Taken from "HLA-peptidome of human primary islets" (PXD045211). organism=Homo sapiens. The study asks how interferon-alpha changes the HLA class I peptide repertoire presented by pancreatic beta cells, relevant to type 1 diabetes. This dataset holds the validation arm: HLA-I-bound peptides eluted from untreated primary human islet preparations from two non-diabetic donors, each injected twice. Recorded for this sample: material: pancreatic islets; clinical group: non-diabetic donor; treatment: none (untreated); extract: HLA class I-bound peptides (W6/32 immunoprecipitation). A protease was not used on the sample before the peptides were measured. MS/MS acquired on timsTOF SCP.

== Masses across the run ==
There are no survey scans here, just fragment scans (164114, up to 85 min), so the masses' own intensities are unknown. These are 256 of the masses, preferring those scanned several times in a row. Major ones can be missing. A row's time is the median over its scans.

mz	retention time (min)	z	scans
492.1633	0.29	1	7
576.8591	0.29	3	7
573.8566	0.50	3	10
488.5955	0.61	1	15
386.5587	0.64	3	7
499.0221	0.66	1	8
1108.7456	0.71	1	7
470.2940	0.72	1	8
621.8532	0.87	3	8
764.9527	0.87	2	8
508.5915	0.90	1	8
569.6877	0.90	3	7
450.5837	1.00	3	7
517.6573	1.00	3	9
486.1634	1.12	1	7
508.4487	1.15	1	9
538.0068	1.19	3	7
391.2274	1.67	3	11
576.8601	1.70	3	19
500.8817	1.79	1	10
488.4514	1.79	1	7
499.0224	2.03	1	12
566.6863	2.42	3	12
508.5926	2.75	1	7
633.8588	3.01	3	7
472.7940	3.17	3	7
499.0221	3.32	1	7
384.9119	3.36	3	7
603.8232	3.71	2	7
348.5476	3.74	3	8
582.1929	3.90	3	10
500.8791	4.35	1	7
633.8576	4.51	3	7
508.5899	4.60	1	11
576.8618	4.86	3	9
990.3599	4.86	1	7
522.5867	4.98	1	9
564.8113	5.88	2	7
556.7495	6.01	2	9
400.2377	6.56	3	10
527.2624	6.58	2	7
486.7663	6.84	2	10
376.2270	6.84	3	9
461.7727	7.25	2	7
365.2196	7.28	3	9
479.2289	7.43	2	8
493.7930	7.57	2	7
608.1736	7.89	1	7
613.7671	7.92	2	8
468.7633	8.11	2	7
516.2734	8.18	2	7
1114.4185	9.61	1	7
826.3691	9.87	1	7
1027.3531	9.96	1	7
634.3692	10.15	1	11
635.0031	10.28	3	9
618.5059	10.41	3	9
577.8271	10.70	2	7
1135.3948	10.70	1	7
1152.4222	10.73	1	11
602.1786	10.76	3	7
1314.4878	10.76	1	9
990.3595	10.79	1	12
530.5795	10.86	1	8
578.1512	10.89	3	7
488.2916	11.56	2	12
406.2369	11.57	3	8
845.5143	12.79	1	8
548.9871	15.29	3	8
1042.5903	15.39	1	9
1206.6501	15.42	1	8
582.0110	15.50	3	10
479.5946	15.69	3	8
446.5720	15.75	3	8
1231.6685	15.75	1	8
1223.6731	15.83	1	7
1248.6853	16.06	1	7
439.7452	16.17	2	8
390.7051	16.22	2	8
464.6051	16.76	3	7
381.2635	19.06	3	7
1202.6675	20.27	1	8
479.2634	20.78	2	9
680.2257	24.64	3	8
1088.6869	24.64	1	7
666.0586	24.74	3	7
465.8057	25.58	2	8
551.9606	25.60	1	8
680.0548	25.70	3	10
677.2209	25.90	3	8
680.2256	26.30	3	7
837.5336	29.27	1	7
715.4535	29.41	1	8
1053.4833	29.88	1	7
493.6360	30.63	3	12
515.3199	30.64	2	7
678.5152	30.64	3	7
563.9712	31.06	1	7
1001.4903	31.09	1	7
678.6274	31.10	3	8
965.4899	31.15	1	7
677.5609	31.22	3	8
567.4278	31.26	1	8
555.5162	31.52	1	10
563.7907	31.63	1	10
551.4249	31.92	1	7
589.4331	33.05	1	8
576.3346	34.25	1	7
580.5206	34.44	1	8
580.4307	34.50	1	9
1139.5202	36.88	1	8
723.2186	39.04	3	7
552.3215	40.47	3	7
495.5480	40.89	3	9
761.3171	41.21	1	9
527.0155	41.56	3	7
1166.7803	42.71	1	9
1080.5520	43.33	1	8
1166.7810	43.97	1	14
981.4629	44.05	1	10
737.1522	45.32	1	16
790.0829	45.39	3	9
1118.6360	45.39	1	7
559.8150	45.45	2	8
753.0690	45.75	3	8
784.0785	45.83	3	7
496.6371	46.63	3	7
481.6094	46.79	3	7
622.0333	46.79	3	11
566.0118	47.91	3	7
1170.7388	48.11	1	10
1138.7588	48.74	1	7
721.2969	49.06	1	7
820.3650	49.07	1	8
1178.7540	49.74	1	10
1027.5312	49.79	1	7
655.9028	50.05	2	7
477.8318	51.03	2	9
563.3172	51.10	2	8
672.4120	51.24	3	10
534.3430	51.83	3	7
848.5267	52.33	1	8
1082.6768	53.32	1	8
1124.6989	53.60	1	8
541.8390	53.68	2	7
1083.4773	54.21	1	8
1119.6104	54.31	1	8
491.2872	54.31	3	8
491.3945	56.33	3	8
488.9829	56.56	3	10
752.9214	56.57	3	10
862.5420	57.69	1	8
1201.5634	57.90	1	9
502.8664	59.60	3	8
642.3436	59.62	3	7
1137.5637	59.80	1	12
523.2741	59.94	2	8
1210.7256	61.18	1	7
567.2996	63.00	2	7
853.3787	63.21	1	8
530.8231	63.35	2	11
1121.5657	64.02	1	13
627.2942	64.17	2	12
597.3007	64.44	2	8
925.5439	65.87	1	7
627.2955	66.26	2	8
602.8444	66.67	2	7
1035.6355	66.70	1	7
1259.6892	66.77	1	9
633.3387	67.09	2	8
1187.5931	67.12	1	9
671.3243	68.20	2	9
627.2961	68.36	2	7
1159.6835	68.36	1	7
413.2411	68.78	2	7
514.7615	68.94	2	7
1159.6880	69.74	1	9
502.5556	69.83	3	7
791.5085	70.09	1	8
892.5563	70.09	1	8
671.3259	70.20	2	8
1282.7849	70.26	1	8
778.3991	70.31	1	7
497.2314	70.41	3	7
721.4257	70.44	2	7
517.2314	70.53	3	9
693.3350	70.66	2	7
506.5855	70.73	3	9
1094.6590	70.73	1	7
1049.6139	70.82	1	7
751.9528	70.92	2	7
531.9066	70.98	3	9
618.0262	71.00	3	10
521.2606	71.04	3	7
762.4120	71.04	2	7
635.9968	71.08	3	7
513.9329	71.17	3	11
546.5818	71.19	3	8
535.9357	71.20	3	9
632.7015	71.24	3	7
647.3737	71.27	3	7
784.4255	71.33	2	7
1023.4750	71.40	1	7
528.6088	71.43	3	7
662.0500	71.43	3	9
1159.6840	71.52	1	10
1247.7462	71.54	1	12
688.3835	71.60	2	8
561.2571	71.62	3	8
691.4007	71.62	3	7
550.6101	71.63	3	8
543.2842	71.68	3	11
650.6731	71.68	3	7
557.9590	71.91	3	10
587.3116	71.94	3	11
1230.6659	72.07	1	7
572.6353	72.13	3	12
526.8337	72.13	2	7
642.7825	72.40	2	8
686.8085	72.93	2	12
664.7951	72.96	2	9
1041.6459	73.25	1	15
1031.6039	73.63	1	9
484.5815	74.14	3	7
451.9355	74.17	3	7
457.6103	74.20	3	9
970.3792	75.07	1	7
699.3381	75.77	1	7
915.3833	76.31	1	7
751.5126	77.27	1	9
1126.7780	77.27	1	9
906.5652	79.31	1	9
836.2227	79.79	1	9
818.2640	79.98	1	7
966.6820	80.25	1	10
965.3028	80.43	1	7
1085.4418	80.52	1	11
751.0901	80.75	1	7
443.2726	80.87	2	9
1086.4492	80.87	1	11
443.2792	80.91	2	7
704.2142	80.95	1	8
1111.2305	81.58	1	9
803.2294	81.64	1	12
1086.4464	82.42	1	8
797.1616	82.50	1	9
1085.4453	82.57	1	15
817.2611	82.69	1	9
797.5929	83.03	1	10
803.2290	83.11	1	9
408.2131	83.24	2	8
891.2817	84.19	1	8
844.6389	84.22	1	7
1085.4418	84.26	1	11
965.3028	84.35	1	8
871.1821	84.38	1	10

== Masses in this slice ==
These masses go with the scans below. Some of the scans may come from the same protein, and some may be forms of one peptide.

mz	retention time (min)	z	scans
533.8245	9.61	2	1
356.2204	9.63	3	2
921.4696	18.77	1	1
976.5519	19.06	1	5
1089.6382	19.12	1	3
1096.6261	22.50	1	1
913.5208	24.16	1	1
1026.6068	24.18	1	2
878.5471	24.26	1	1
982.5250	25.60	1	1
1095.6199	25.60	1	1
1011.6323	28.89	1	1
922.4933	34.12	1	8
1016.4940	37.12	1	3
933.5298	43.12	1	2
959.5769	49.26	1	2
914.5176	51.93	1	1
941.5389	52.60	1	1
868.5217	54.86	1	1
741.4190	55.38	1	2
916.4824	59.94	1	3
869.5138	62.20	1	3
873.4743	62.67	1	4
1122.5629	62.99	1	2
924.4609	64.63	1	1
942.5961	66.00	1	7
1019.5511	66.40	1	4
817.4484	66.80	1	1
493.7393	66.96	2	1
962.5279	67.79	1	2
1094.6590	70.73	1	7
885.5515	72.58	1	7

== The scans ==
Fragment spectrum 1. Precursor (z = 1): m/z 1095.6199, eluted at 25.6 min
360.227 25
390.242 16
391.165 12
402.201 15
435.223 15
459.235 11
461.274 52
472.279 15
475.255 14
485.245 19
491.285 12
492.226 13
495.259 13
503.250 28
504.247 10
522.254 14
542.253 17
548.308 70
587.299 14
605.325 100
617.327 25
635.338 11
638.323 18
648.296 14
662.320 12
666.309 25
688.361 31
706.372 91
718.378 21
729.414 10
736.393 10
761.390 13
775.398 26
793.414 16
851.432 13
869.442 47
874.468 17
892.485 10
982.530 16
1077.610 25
Explained peaks: {"605.325": "y7", "706.372": "y8", "548.308": "b5", "461.274": "y5", "869.442": "y9", "688.361": "y8-H2O", "775.398": "b8-H2O", "1077.610": "prec-H2O", "360.227": "y4", "617.327": "b6-H2O", "718.378": "b7-H2O", "874.468": "b9-H2O", "982.530": "y10", "390.242": "b3", "793.414": "b8", "435.223": "internal-LYTG", "851.432": "y9-H2O", "491.285": "b4", "635.338": "b6", "736.393": "b7", "892.485": "b9"}
Interpretation: ILYTGSTGVGK - 99%
Protein: Aldehyde dehydrogenase, dimeric NADP-preferring (ALDH3A1, P30838)

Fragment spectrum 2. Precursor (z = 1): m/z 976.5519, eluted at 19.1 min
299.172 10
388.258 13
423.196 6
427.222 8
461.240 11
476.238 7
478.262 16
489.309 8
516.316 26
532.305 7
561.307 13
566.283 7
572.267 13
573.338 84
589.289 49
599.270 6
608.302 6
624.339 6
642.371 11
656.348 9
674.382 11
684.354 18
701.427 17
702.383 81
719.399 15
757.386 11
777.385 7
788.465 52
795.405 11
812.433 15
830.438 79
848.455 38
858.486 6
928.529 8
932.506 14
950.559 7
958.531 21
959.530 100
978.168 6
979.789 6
Explained peaks: {"959.530": "prec-NH3", "573.338": "y5", "702.383": "b7", "830.438": "b8", "788.465": "y7", "589.289": "b6", "516.316": "y4", "958.531": "prec-H2O", "701.427": "y6", "812.433": "b8-H2O", "561.307": "a6", "572.267": "b6-NH3", "388.258": "y3", "461.240": "b5", "674.382": "a7", "299.172": "internal-GQL", "858.486": "y8-NH3"}
Interpretation: TSSKGQLQK - 99%
Protein: Perilipin-2 (PLIN2, Q99541)

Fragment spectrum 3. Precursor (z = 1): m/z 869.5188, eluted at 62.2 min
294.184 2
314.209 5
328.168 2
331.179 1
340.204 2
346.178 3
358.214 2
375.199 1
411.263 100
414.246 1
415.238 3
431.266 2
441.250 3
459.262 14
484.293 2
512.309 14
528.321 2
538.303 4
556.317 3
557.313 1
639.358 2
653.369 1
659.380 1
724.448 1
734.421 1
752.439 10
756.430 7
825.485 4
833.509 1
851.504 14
Explained peaks: {"411.263": "y4", "851.504": "prec-H2O", "512.309": "y5", "459.262": "b4", "752.439": "b7", "756.430": "y7", "314.209": "y3", "538.303": "b5-H2O", "346.178": "internal-PFT", "441.250": "b4-H2O", "556.317": "b5", "328.168": "internal-PFT-H2O", "639.358": "internal-PFTPPV", "358.214": "b3", "431.266": "a4", "294.184": "internal-PPV", "528.321": "a5", "653.369": "b6", "659.380": "y6", "734.421": "b7-H2O", "724.448": "a7", "557.313": "b5 13C"}
Interpretation: LPFTPPVV - 99%
Protein: Mothers against decapentaplegic homolog 2 (SMAD2, Q15796)

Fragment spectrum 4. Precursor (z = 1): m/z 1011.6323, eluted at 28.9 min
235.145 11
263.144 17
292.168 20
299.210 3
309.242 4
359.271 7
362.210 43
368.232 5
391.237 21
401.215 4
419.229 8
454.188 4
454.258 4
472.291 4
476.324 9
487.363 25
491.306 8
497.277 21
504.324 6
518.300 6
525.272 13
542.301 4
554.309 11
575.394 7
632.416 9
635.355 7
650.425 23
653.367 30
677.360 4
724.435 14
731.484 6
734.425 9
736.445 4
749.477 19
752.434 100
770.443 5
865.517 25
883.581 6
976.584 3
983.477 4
Explained peaks: {"752.434": "b6", "362.210": "b3", "653.367": "b5", "487.363": "y4", "865.517": "b7", "650.425": "y5", "497.277": "a4", "391.237": "internal-VYK", "292.168": "internal-YK", "749.477": "y6", "263.144": "b2", "724.435": "a6", "525.272": "b4", "235.145": "a2", "734.425": "b6-H2O", "635.355": "b5-H2O", "359.271": "y3", "504.324": "internal-YKVL"}
Interpretation: VYVYKVLK - 99%
Protein: Histone H2B type 1-D (H2BC5, P58876) (or a close relative)

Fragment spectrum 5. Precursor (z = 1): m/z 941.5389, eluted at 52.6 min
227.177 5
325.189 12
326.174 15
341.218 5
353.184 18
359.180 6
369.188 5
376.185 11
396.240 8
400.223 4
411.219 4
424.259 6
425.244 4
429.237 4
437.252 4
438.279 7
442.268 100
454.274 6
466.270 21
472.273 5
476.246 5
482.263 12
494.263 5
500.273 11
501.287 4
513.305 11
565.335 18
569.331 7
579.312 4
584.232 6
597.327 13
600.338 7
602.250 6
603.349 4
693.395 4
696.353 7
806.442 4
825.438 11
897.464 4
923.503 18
Explained peaks: {"442.268": "y4", "597.327": "b6", "482.263": "b5-H2O", "325.189": "internal-PLN", "513.305": "y5", "500.273": "b5", "600.338": "y6", "569.331": "a6", "424.259": "y4-H2O", "472.273": "a5", "227.177": "b2", "806.442": "b8-H2O", "429.237": "b4", "425.244": "y4-NH3", "579.312": "b6-H2O"}
Interpretation: LLDSAPLNV - 99%
Protein: WD repeat-containing protein 36 (WDR36, Q8NI36)

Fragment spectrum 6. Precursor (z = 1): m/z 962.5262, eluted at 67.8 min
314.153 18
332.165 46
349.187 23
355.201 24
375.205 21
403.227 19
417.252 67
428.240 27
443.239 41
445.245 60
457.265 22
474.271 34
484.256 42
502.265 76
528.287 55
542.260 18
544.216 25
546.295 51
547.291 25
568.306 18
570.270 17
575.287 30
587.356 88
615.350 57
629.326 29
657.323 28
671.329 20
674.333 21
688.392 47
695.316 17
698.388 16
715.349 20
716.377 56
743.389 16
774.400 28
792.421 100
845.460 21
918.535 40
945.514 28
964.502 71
Explained peaks: {"792.421": "y7", "587.356": "a6", "502.265": "b5", "445.245": "internal-LPSF", "615.350": "b6", "716.377": "b7", "546.295": "internal-PSFLT", "332.165": "internal-PSF", "484.256": "b5-H2O", "443.239": "y4-H2O", "474.271": "a5", "774.400": "y7-H2O", "945.514": "prec-NH3", "547.291": "internal-PSFLT 13C", "355.201": "b4", "845.460": "b8", "314.153": "internal-PSF-H2O", "698.388": "b7-H2O"}
Interpretation: GLPSFLTEV - 99%
Protein: MutS protein homolog 5 (MSH5, O43196)

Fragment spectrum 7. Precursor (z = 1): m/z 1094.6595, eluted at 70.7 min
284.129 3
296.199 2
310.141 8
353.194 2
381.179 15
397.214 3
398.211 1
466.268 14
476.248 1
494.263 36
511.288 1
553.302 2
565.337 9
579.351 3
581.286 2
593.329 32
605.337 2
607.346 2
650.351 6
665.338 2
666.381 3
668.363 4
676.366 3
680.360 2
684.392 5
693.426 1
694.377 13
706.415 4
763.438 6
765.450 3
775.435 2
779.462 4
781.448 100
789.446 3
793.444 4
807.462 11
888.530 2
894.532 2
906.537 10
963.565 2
Explained peaks: {"781.448": "y8", "494.263": "internal-PPDAL", "593.329": "internal-PPDALV", "381.179": "internal-PPDA", "694.377": "b7", "807.462": "b8", "906.537": "b9", "310.141": "internal-PPD", "763.438": "y8-H2O", "684.392": "y7", "779.462": "a8", "666.381": "y7-H2O", "397.214": "internal-PDAL", "676.366": "b7-H2O", "789.446": "b8-H2O", "284.129": "internal-PDA", "888.530": "b9-H2O", "894.532": "y9", "605.337": "b6-H2O", "553.302": "internal-PDALVG", "963.565": "b10", "398.211": "internal-PDAL 13C"}
Interpretation: SLLPPDALVGL - 99%
Protein: Protein transport protein Sec23B (SEC23B, Q15437)

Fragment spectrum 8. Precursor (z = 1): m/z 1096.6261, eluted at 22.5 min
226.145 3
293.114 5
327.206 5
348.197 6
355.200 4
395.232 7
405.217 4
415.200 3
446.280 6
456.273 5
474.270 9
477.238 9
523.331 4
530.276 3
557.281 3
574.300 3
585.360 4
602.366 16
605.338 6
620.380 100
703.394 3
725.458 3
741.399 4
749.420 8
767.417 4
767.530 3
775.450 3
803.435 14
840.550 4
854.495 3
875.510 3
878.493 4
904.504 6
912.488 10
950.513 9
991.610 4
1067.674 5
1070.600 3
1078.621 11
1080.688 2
Explained peaks: {"620.380": "y5", "602.366": "y5-H2O", "803.435": "b7", "1078.621": "prec-H2O", "912.488": "y7", "477.238": "b4", "950.513": "b8", "474.270": "internal-PKTF", "749.420": "y6", "395.232": "y3", "348.197": "b3", "327.206": "internal-PKT", "293.114": "internal-YE", "355.200": "internal-EPK", "523.331": "y4", "775.450": "a7", "574.300": "b5"}
Interpretation: AIYEPKTFK - 99%
Protein: Large ribosomal subunit protein bL20m (MRPL20, Q9BYC9)

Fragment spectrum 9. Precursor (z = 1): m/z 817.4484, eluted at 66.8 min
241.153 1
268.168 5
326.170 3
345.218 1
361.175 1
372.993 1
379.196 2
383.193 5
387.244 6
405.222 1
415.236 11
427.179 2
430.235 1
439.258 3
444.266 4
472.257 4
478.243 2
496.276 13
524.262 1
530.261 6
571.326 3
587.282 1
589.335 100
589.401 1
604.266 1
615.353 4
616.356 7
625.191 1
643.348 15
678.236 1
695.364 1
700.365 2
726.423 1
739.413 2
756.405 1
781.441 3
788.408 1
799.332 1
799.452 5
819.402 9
Explained peaks: {"589.335": "y6", "643.348": "b6", "496.276": "b5", "415.236": "internal-PLGF", "268.168": "internal-PLG", "472.257": "internal-PLGFG", "615.353": "a6", "326.170": "b3", "439.258": "b4", "700.365": "b7", "379.196": "y4"}
Interpretation: DIPLGFGV - 99%
Protein: 60S ribosome subunit biogenesis protein NIP7 homolog (NIP7, Q9Y221)

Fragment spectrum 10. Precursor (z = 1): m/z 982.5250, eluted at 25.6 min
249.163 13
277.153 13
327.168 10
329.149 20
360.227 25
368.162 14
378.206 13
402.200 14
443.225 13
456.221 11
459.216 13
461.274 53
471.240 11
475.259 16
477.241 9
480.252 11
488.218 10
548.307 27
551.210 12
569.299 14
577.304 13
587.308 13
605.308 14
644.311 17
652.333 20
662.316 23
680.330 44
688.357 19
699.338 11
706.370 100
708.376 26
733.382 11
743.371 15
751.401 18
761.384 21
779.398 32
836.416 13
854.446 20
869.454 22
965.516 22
Relative to scan 1, the neutral mass is about 113.09 Da lighter. Shared peaks include scan 1's y4, y5, y8 and y9. Moved by the same mass: scan 1's b3 to 277.153 (b2 here), b8 to 680.330 (b7 here), b9 to 779.398 (b8 here).
Explained peaks: {"706.370": "y8", "461.274": "y5", "680.330": "b7", "779.398": "b8", "548.307": "y6", "360.227": "y4", "662.316": "b7-H2O", "965.516": "prec-NH3", "869.454": "y9", "761.384": "b8-H2O", "652.333": "a7", "688.357": "y8-H2O", "751.401": "a8", "587.308": "y7-H2O", "277.153": "b2", "249.163": "a2", "378.206": "b3", "836.416": "b9"}
Interpretation: LYTGSTGVGK - 99%
Protein: Aldehyde dehydrogenase, dimeric NADP-preferring (ALDH3A1, P30838)

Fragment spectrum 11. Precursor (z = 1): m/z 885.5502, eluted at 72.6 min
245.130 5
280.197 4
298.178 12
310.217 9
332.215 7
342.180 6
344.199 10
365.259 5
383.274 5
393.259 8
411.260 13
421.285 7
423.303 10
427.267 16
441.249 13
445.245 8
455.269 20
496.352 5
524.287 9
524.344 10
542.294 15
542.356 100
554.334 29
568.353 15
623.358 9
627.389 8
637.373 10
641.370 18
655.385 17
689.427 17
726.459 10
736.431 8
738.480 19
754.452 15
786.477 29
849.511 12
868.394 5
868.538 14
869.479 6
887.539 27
Explained peaks: {"542.356": "y5", "786.477": "y7", "554.334": "b5", "455.269": "internal-PFPI", "641.370": "b6", "655.385": "internal-PFPISL", "689.427": "y6", "542.294": "internal-PFPIS", "754.452": "b7", "868.538": "prec-NH3", "411.260": "internal-PISL", "441.249": "b4", "298.178": "internal-PIS", "344.199": "b3", "726.459": "a7", "524.344": "y5-H2O", "623.358": "b6-H2O", "445.245": "internal-FPIS", "736.431": "b7-H2O", "332.215": "y3", "342.180": "internal-PFP", "245.130": "internal-PF"}
Interpretation: VPFPISLI - 98%
Protein: Heat shock protein 105 kDa (HSPH1, Q92598)

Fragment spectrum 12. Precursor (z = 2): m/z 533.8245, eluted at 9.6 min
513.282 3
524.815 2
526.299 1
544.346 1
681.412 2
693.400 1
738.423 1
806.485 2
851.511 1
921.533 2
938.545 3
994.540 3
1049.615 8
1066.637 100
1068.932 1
Explained peaks: {"1066.637": "prec", "938.545": "y9", "524.815": "prec-H2O++", "806.485": "b8", "921.533": "y9-NH3", "681.412": "y6", "851.511": "y8", "738.423": "y7", "693.400": "b7", "544.346": "y5"}
Interpretation: KSLGHGLINK - 90%
Protein: WD repeat-containing protein 36 (WDR36, Q8NI36)

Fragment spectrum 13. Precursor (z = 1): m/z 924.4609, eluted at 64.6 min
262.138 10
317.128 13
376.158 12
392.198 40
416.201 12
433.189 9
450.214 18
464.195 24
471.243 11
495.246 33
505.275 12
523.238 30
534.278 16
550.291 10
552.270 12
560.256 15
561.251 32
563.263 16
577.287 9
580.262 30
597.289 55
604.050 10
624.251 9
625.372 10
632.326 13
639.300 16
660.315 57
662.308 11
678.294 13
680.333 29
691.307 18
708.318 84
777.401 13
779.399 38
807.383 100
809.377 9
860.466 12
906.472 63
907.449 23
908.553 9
Explained peaks: {"807.383": "b7", "708.318": "b6", "906.472": "prec-H2O", "660.315": "internal-PFMGQV", "392.198": "b3", "779.399": "a7", "495.246": "a4", "561.251": "internal-PFMGQ", "523.238": "b4", "580.262": "b5", "680.333": "y6", "464.195": "internal-FMGQ", "907.449": "prec-NH3", "691.307": "b6-NH3", "317.128": "internal-MGQ", "777.401": "y7", "416.201": "internal-MGQV", "552.270": "a5", "433.189": "internal-PFMG"}
Interpretation: FPFMGQVV - 99%
Protein: Histone-lysine N-methyltransferase 2C (KMT2C, Q8NEZ4)

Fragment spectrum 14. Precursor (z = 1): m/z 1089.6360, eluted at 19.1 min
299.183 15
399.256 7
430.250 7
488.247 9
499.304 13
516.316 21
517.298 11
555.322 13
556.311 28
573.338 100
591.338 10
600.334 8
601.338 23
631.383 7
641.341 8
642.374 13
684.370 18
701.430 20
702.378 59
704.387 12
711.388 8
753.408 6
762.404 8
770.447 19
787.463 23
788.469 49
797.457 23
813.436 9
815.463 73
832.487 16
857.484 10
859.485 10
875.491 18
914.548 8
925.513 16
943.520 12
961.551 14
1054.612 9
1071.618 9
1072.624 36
Compared with scan 2, this peptide measures about 113.08 Da heavier. The peaks in common include that scan's y4, y5, y6 and y7. Moved by the same mass: that scan's b6 to 702.378 (b7 here), b7 to 815.463 (b8 here), b8 to 943.520 (b9 here).
Explained peaks: {"573.338": "y5", "815.463": "b8", "702.378": "b7", "788.469": "y7", "556.311": "b6-H2O", "797.457": "b8-H2O", "787.463": "a8", "516.316": "y4", "701.430": "y6", "770.447": "y7-H2O", "684.370": "b7-H2O", "875.491": "y8", "925.513": "b9-H2O", "943.520": "b9", "517.298": "b5", "857.484": "y8-H2O", "1071.618": "prec-H2O"}
Interpretation: LTSSKGQLQK - 99%
Protein: Perilipin-2 (PLIN2, Q99541)

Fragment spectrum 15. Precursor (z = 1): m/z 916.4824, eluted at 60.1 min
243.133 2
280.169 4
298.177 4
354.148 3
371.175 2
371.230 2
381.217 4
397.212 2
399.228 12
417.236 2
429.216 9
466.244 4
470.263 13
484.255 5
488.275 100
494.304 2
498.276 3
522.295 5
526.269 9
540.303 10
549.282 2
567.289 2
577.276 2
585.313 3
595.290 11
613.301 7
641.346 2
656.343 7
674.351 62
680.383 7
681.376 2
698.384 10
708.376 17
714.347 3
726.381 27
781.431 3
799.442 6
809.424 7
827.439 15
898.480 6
Explained peaks: {"488.275": "y5", "674.351": "y6", "726.381": "b6", "708.376": "b6-H2O", "827.439": "b7", "470.263": "y5-H2O", "399.228": "internal-PSLT", "595.290": "b5-H2O", "698.384": "a6", "429.216": "b3", "526.269": "b4", "656.343": "y6-H2O", "613.301": "b5", "809.424": "b7-H2O", "799.442": "a7", "898.480": "prec-H2O", "484.255": "internal-WPSL", "280.169": "internal-PSL-H2O", "298.177": "internal-PSL", "585.313": "a5", "498.276": "a4", "371.175": "internal-WPS", "243.133": "b2"}
Interpretation: LEWPSLTA - 99%
Protein: Histone-binding protein RBBP4 (RBBP4, Q09028)

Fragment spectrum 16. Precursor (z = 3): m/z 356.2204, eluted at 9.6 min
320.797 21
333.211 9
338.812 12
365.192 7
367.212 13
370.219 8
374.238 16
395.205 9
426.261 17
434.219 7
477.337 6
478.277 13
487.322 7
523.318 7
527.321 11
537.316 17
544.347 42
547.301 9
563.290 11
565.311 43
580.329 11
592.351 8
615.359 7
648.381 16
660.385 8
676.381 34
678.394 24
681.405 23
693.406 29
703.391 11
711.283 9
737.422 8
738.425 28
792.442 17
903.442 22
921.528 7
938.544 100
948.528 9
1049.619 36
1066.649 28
The same neutral mass as scan 12, in a different charge state and at about the same time. The peaks in common include scan 12's b7, y5, y6, y7 and y9.
Explained peaks: {"938.544": "y9", "544.347": "y5", "676.381": "b7-NH3", "693.406": "b7", "738.425": "y7", "1066.649": "prec", "681.405": "y6", "426.261": "y8++", "374.238": "y3", "580.329": "b6", "563.290": "b6-NH3", "527.321": "y5-NH3", "395.205": "internal-SLGH", "921.528": "y9-NH3", "365.192": "internal-LGHG", "487.322": "y4"}
Interpretation: KSLGHGLINK - 99%
Protein: WD repeat-containing protein 36 (WDR36, Q8NI36)

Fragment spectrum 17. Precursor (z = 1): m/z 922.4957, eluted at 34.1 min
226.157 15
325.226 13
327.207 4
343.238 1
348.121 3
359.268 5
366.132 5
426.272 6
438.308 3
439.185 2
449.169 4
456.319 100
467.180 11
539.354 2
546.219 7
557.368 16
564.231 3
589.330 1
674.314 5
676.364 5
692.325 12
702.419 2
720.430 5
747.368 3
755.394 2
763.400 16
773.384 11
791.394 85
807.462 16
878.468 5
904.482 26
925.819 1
Explained peaks: {"456.319": "y4", "791.394": "b7", "904.482": "prec-H2O", "807.462": "y7", "557.368": "y5", "763.400": "a7", "226.157": "internal-PK", "325.226": "internal-PKV", "692.325": "b6", "467.180": "b4", "773.384": "b7-H2O", "546.219": "b5-H2O", "426.272": "internal-TPKV", "674.314": "b6-H2O", "720.430": "y6", "359.268": "y3", "366.132": "b3", "449.169": "b4-H2O", "327.207": "internal-TPK", "438.308": "y4-H2O", "564.231": "b5", "702.419": "y6-H2O", "439.185": "a4", "539.354": "y5-H2O"}
Interpretation: DSYTPKVI - 99%
Protein: Store-operated calcium entry-associated regulatory factor (SARAF, Q96BY9)

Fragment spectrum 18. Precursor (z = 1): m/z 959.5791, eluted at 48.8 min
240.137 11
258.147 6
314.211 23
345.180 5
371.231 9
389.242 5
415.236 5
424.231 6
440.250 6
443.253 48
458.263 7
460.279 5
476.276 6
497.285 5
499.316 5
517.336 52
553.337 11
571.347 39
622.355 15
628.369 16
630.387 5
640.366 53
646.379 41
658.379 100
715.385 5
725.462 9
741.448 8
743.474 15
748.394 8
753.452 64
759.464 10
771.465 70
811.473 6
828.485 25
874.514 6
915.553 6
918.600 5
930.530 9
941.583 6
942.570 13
Explained peaks: {"658.379": "b6", "771.465": "b7", "753.452": "b7-H2O", "640.366": "b6-H2O", "517.336": "y5", "443.253": "b4", "646.379": "y6", "571.347": "b5", "828.485": "b8", "314.211": "b3", "628.369": "y6-H2O", "743.474": "a7", "240.137": "internal-EK-H2O", "553.337": "b5-H2O", "759.464": "y7", "371.231": "y4-H2O", "741.448": "y7-H2O", "458.263": "internal-LEKS", "258.147": "internal-EK", "389.242": "y4", "630.387": "a6", "345.180": "internal-EKS"}
Interpretation: SLLEKSLGL - 99%
Protein: Eukaryotic translation elongation factor 1 epsilon-1 (EEF1E1, O43324)

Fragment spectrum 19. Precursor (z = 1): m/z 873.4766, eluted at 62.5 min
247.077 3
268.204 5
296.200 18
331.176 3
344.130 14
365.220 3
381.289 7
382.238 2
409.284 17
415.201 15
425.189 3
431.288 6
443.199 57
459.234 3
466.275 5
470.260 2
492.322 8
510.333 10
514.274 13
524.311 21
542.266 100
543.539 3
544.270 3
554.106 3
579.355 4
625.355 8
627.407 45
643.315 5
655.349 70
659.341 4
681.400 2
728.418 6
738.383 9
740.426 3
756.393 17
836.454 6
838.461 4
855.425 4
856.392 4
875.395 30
Explained peaks: {"542.266": "b5", "655.349": "b6", "443.199": "b4", "627.407": "y6", "296.200": "internal-PVV", "756.393": "b7", "409.284": "internal-PVVI", "415.201": "a4", "344.130": "b3", "514.274": "a5", "510.333": "internal-PVVIT", "738.383": "b7-H2O", "431.288": "y4", "425.189": "b4-H2O", "247.077": "b2", "740.426": "y7-H2O"}
Interpretation: DMPVVITV - 99%
Protein: NAD(P) transhydrogenase, mitochondrial (NNT, Q13423)

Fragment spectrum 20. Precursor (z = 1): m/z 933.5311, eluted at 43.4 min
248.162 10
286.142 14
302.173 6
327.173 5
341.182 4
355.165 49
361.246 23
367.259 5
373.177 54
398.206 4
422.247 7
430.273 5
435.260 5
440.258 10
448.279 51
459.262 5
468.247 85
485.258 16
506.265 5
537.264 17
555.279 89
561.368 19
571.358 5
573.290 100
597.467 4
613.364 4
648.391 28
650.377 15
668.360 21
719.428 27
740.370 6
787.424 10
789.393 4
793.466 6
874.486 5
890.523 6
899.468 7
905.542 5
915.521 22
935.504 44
Explained peaks: {"573.290": "b6", "555.279": "b6-H2O", "468.247": "b5-H2O", "373.177": "b4", "448.279": "y4", "355.165": "b4-H2O", "648.391": "y6", "361.246": "y3", "915.521": "prec-H2O", "561.368": "y5", "286.142": "b3", "430.273": "y4-H2O"}
Interpretation: GLDSLSKLT - 90%

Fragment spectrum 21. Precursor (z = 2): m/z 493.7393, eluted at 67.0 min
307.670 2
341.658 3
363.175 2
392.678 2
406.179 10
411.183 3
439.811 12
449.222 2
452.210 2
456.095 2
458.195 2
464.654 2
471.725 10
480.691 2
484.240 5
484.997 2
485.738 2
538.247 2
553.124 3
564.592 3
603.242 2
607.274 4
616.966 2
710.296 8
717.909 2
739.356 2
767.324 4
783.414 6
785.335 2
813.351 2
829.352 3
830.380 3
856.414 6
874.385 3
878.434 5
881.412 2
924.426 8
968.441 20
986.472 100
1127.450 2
Explained peaks: nothing assigned
Interpretation: unidentified

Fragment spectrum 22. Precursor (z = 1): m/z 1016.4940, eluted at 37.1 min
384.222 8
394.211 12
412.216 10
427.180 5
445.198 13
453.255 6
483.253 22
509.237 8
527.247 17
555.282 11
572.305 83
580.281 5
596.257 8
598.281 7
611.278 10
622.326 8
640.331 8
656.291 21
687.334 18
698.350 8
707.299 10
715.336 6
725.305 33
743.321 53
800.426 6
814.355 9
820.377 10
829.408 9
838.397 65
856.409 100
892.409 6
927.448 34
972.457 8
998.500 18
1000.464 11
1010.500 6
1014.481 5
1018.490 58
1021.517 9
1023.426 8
Explained peaks: {"856.409": "b8", "572.305": "y6", "838.397": "b8-H2O", "743.321": "b7", "927.448": "b9", "725.305": "b7-H2O", "483.253": "internal-PNSIA", "656.291": "b6", "687.334": "y7", "445.198": "b4", "555.282": "y6-NH3", "412.216": "internal-PNSI", "800.426": "y8", "715.336": "a7"}
Interpretation: SEIDPNSIAA - 99%
Protein: E3 ubiquitin-protein ligase PDZRN3 (PDZRN3, Q9UPQ7)

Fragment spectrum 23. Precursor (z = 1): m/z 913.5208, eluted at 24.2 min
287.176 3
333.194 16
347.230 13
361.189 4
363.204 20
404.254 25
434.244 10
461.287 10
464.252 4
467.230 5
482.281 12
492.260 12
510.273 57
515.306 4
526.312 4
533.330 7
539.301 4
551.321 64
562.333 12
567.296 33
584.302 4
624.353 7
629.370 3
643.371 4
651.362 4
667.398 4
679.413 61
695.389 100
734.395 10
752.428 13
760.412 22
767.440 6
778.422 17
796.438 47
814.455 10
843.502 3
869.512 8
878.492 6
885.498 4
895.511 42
Explained peaks: {"695.389": "b6", "551.321": "y5", "679.413": "y6", "510.273": "b4", "796.438": "b7", "895.511": "prec-H2O", "567.296": "b5", "404.254": "y4", "363.204": "b3", "778.422": "b7-H2O", "333.194": "internal-KFG", "347.230": "y3", "492.260": "b4-H2O", "482.281": "a4", "461.287": "internal-KFGK", "434.244": "internal-FGKT", "667.398": "a6", "539.301": "a5", "287.176": "internal-GKT"}
Interpretation: AYKFGKTV - 99%
Protein: Store-operated calcium entry-associated regulatory factor (SARAF, Q96BY9)

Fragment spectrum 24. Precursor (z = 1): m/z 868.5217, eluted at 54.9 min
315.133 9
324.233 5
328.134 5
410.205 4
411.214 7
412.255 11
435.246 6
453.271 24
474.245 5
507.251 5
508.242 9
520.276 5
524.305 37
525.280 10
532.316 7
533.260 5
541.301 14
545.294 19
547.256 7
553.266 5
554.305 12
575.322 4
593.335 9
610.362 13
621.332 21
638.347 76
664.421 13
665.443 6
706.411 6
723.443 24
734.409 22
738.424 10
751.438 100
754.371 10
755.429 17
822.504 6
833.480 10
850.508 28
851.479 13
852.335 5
Explained peaks: {"751.438": "b7", "638.347": "b6", "524.305": "b5", "850.508": "prec-H2O", "453.271": "b4", "723.443": "a7", "734.409": "b7-NH3", "621.332": "b6-NH3", "545.294": "y5", "755.429": "y7", "851.479": "prec-NH3", "610.362": "a6", "315.133": "internal-EAN", "324.233": "b3"}
Interpretation: LPIEANLV - 98%
Protein: Heat shock protein 105 kDa (HSPH1, Q92598)

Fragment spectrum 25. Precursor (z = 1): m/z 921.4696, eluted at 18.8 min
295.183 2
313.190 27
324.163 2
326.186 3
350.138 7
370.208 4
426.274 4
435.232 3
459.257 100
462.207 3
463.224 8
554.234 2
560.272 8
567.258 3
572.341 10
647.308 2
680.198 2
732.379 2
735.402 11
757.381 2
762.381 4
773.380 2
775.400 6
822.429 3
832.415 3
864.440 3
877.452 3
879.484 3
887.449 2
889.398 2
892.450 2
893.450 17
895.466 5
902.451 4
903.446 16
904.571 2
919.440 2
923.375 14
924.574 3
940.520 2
Explained peaks: {"459.257": "y5", "313.190": "internal-PSK", "903.446": "prec-H2O", "735.402": "y7", "572.341": "y6", "463.224": "b4", "560.272": "b5", "350.138": "b3", "775.400": "b7", "426.274": "internal-LPSK", "370.208": "internal-PSKG", "864.440": "y8", "832.415": "b8", "757.381": "b7-H2O", "647.308": "b6"}
Interpretation: GEYLPSKGA - 99%
Protein: Zinc finger MYM-type protein 2 (ZMYM2, Q9UBW7)

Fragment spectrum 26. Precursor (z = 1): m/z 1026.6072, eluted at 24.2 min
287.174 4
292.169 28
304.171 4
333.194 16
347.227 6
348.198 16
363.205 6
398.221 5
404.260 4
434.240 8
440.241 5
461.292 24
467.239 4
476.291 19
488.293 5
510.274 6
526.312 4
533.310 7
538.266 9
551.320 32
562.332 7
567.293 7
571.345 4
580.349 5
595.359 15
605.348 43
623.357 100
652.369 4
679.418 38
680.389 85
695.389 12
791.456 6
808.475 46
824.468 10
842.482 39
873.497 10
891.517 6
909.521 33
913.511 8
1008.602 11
Against scan 23, this peptide measures about 113.09 Da heavier. Shared peaks include scan 23's y3, y4, y5 and y6. Moved by the same mass: that scan's b3 to 476.291 (b4 here), b4 to 623.357 (b5 here), b5 to 680.389 (b6 here), b6 to 808.475 (b7 here), b7 to 909.521 (b8 here).
Explained peaks: {"623.357": "b5", "680.389": "b6", "808.475": "b7", "605.348": "b5-H2O", "842.482": "y7", "679.418": "y6", "909.521": "b8", "551.320": "y5", "292.169": "internal-YK", "461.292": "internal-KFGK", "476.291": "b4", "348.198": "b3", "333.194": "internal-KFG", "595.359": "a5", "1008.602": "prec-H2O", "824.468": "y7-H2O", "913.511": "y8", "434.240": "internal-FGKT", "533.310": "y5-H2O", "347.227": "y3", "791.456": "b7-NH3", "891.517": "b8-H2O", "510.274": "internal-AYKF", "363.205": "internal-AYK", "287.174": "internal-GKT", "404.260": "y4"}
Interpretation: IAYKFGKTV - 99%
Protein: Store-operated calcium entry-associated regulatory factor (SARAF, Q96BY9)

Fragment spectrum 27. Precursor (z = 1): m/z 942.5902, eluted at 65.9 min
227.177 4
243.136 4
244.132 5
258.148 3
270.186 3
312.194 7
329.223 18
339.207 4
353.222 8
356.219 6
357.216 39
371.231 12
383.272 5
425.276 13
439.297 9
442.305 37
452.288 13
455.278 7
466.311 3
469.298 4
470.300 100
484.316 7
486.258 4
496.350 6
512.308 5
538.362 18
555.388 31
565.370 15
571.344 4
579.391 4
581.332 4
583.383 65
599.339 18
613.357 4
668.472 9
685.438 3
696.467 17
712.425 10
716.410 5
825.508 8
Explained peaks: {"470.300": "b5", "583.383": "b6", "357.216": "internal-LSGV", "442.305": "a5", "555.388": "a6", "696.467": "b7", "565.370": "b6-H2O", "452.288": "b5-H2O", "371.231": "b4", "668.472": "a7", "825.508": "b8", "353.222": "b4-H2O", "356.219": "internal-ILE", "383.272": "internal-GVIL", "244.132": "internal-SGV", "716.410": "y7", "243.136": "internal-LE", "227.177": "b2", "258.148": "internal-LSG", "270.186": "internal-GVI"}
Interpretation: ILSGVILEV - 70%; alternatively KEIVLELV - 10%; alternatively LKEVLEIV - 10%; alternatively KELVLLLD - 5%
Protein: Cytoglobin (CYGB, Q8WWM9), if the peptide is right

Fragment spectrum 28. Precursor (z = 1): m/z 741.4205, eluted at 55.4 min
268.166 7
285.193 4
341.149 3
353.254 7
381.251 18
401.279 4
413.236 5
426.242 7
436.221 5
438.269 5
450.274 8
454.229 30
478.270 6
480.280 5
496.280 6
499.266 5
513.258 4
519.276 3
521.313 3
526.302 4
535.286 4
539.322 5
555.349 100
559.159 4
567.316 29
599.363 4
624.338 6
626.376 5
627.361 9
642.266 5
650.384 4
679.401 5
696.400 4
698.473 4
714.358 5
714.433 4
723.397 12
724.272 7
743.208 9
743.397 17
Explained peaks: {"555.349": "y6", "454.229": "b5", "567.316": "b6", "381.251": "internal-PGLL", "723.397": "prec-H2O", "268.166": "internal-PGL", "426.242": "a5", "624.338": "b7", "438.269": "internal-PGLLG", "539.322": "a6", "626.376": "y7", "436.221": "b5-H2O", "401.279": "y4", "341.149": "b4"}
Interpretation: DAPGLLGV - 65%; alternatively GEPGLLVG - 15%; alternatively PGADIIGV - 10%
Protein: Transmembrane protein 158 (TMEM158, Q8WZ71), if the peptide is right

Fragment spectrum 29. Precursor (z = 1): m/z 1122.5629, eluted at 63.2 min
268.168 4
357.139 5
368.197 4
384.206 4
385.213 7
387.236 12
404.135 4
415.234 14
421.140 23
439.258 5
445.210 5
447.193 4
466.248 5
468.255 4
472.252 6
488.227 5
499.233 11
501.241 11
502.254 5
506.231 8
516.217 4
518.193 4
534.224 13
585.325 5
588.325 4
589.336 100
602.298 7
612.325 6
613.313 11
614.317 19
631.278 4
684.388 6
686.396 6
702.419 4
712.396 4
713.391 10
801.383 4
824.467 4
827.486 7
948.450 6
Relative to scan 9, this peptide measures about 305.11 Da heavier. Shared peaks include that scan's y6. Shifted by that mass: that scan's b3 to 631.278 (b6 here), b5 to 801.383 (b8 here), b6 to 948.450 (b9 here).
Explained peaks: {"589.336": "y6", "421.140": "b4", "415.234": "internal-PLGF", "534.224": "b5", "506.231": "a5", "948.450": "b9", "472.252": "internal-PLGFG", "357.139": "b4-CH4SO", "439.258": "internal-DIPL", "516.217": "b5-H2O", "631.278": "b6", "268.168": "internal-PLG", "801.383": "b8", "702.419": "y7", "447.193": "internal-M[+15.9949]ADI"}
Interpretation: SM[+15.9949]ADIPLGFGV - 99%
Protein: 60S ribosome subunit biogenesis protein NIP7 homolog (NIP7, Q9Y221)

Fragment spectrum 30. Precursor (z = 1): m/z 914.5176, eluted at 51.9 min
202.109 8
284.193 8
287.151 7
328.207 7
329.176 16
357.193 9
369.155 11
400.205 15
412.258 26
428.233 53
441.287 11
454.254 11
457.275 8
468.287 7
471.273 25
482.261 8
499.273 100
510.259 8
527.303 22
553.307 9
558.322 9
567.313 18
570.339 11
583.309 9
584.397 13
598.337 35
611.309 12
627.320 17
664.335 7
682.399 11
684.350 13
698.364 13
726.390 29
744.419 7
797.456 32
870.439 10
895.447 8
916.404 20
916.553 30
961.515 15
Explained peaks: {"499.273": "b5", "428.233": "b4", "598.337": "b6", "797.456": "b8", "726.390": "b7", "471.273": "a5", "570.339": "a6", "357.193": "b3", "558.322": "y6", "744.419": "y7"}
Interpretation: AVWAAVQAV - 98%
Protein: Zinc finger protein 777 (ZNF777, Q9ULD5)

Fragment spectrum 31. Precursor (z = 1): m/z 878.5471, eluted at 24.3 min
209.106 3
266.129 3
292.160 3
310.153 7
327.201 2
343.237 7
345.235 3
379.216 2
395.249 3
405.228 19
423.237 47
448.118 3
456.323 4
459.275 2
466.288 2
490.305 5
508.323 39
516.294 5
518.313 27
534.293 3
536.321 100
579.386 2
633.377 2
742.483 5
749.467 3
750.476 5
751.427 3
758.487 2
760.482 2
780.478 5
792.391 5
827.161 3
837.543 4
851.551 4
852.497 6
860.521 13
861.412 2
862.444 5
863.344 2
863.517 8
Explained peaks: {"536.321": "b5", "423.237": "b4", "508.323": "a5", "518.313": "b5-H2O", "405.228": "b4-H2O", "343.237": "y3", "310.153": "b3", "456.323": "y4", "209.106": "b2", "395.249": "a4", "633.377": "b6"}
Interpretation: HATIIPKV - 99%
Protein: Serine/threonine-protein phosphatase 2A 65 kDa regulatory subunit A alpha isoform (PPP2R1A, P30153)

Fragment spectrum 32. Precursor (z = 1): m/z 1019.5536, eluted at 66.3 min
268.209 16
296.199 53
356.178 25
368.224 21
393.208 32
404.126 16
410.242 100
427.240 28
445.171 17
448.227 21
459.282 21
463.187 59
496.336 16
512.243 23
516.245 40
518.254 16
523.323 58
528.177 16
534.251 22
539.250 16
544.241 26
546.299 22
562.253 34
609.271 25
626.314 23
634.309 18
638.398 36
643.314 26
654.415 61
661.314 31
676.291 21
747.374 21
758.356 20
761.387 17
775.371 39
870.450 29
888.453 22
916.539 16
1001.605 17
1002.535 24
Explained peaks: {"410.242": "internal-PVVN", "654.415": "y6", "463.187": "b4", "523.323": "internal-PVVNL", "296.199": "internal-PVV", "775.371": "b7", "562.253": "b5", "661.314": "b6", "870.450": "b8-H2O", "643.314": "b6-H2O", "544.241": "b5-H2O", "1002.535": "prec-NH3", "888.453": "b8", "534.251": "a5", "747.374": "a7", "758.356": "b7-NH3", "445.171": "b4-H2O"}
Interpretation: DSYPVVNLI - 98%
Protein: NADPH-dependent diflavin oxidoreductase 1 (NDOR1, Q9UHB4)

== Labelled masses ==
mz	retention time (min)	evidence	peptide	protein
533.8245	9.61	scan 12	KSLGHGLINK	WDR36
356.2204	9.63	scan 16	KSLGHGLINK	WDR36
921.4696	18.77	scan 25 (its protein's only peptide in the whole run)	GEYLPSKGA	ZMYM2 (rests on one peptide)
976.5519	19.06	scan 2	TSSKGQLQK	PLIN2
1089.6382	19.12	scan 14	LTSSKGQLQK	PLIN2
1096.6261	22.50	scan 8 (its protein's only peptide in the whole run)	AIYEPKTFK	MRPL20 (rests on one peptide)
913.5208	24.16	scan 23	AYKFGKTV	SARAF
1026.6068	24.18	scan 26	IAYKFGKTV	SARAF
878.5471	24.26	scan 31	HATIIPKV	PPP2R1A
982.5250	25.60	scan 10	LYTGSTGVGK	ALDH3A1
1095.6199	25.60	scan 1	ILYTGSTGVGK	ALDH3A1
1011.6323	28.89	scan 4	VYVYKVLK	H2BC5 (or a close relative)
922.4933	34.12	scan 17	DSYTPKVI	SARAF
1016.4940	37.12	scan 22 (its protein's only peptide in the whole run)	SEIDPNSIAA	PDZRN3 (rests on one peptide)
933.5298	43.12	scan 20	GLDSLSKLT	-
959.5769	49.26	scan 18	SLLEKSLGL	EEF1E1
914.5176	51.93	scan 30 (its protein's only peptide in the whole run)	AVWAAVQAV	ZNF777 (rests on one peptide)
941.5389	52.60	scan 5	LLDSAPLNV	WDR36
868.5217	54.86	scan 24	LPIEANLV	HSPH1
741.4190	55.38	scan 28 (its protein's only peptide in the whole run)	DAPGLLGV (uncertain)	TMEM158, if the peptide is right (rests on one peptide)
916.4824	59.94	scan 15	LEWPSLTA	RBBP4
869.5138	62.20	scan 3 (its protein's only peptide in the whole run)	LPFTPPVV	SMAD2 (rests on one peptide)
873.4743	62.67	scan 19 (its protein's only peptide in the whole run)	DMPVVITV	NNT (rests on one peptide)
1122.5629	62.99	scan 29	SM[+15.9949]ADIPLGFGV	NIP7
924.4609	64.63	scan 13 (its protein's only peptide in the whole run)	FPFMGQVV	KMT2C (rests on one peptide)
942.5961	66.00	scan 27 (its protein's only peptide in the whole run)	ILSGVILEV (uncertain)	CYGB, if the peptide is right (rests on one peptide)
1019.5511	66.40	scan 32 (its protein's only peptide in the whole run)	DSYPVVNLI	NDOR1 (rests on one peptide)
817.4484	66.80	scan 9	DIPLGFGV	NIP7
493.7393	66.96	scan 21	not assigned	-
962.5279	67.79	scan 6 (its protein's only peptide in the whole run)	GLPSFLTEV	MSH5 (rests on one peptide)
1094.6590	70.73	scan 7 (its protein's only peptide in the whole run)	SLLPPDALVGL	SEC23B (rests on one peptide)
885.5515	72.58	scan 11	VPFPISLI	HSPH1

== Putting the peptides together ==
- Scans 1 and 10: 2 peptides of Aldehyde dehydrogenase, dimeric NADP-preferring (ALDH3A1, P30838). These scans cover residues 184-194 of its 453 residues.
- Scans 2 and 14: 2 peptides of Perilipin-2 (PLIN2, Q99541). These scans cover residues 371-380 of its 437 residues.
- Scans 5, 12 and 16: 2 peptides of WD repeat-containing protein 36 (WDR36, Q8NI36). These scans cover residues 360-369 and 605-613 of its 895 residues.
- Scans 9 and 29: 2 peptides of 60S ribosome subunit biogenesis protein NIP7 homolog (NIP7, Q9Y221). These scans cover residues 135-145 of its 180 residues.
- Scans 11 and 24: 2 peptides of Heat shock protein 105 kDa (HSPH1, Q92598). These scans cover residues 398-405 and 596-603 of its 858 residues.
- Scans 17, 23 and 26: 3 peptides of Store-operated calcium entry-associated regulatory factor (SARAF, Q96BY9). These scans cover residues 74-81 and 103-111 of its 339 residues.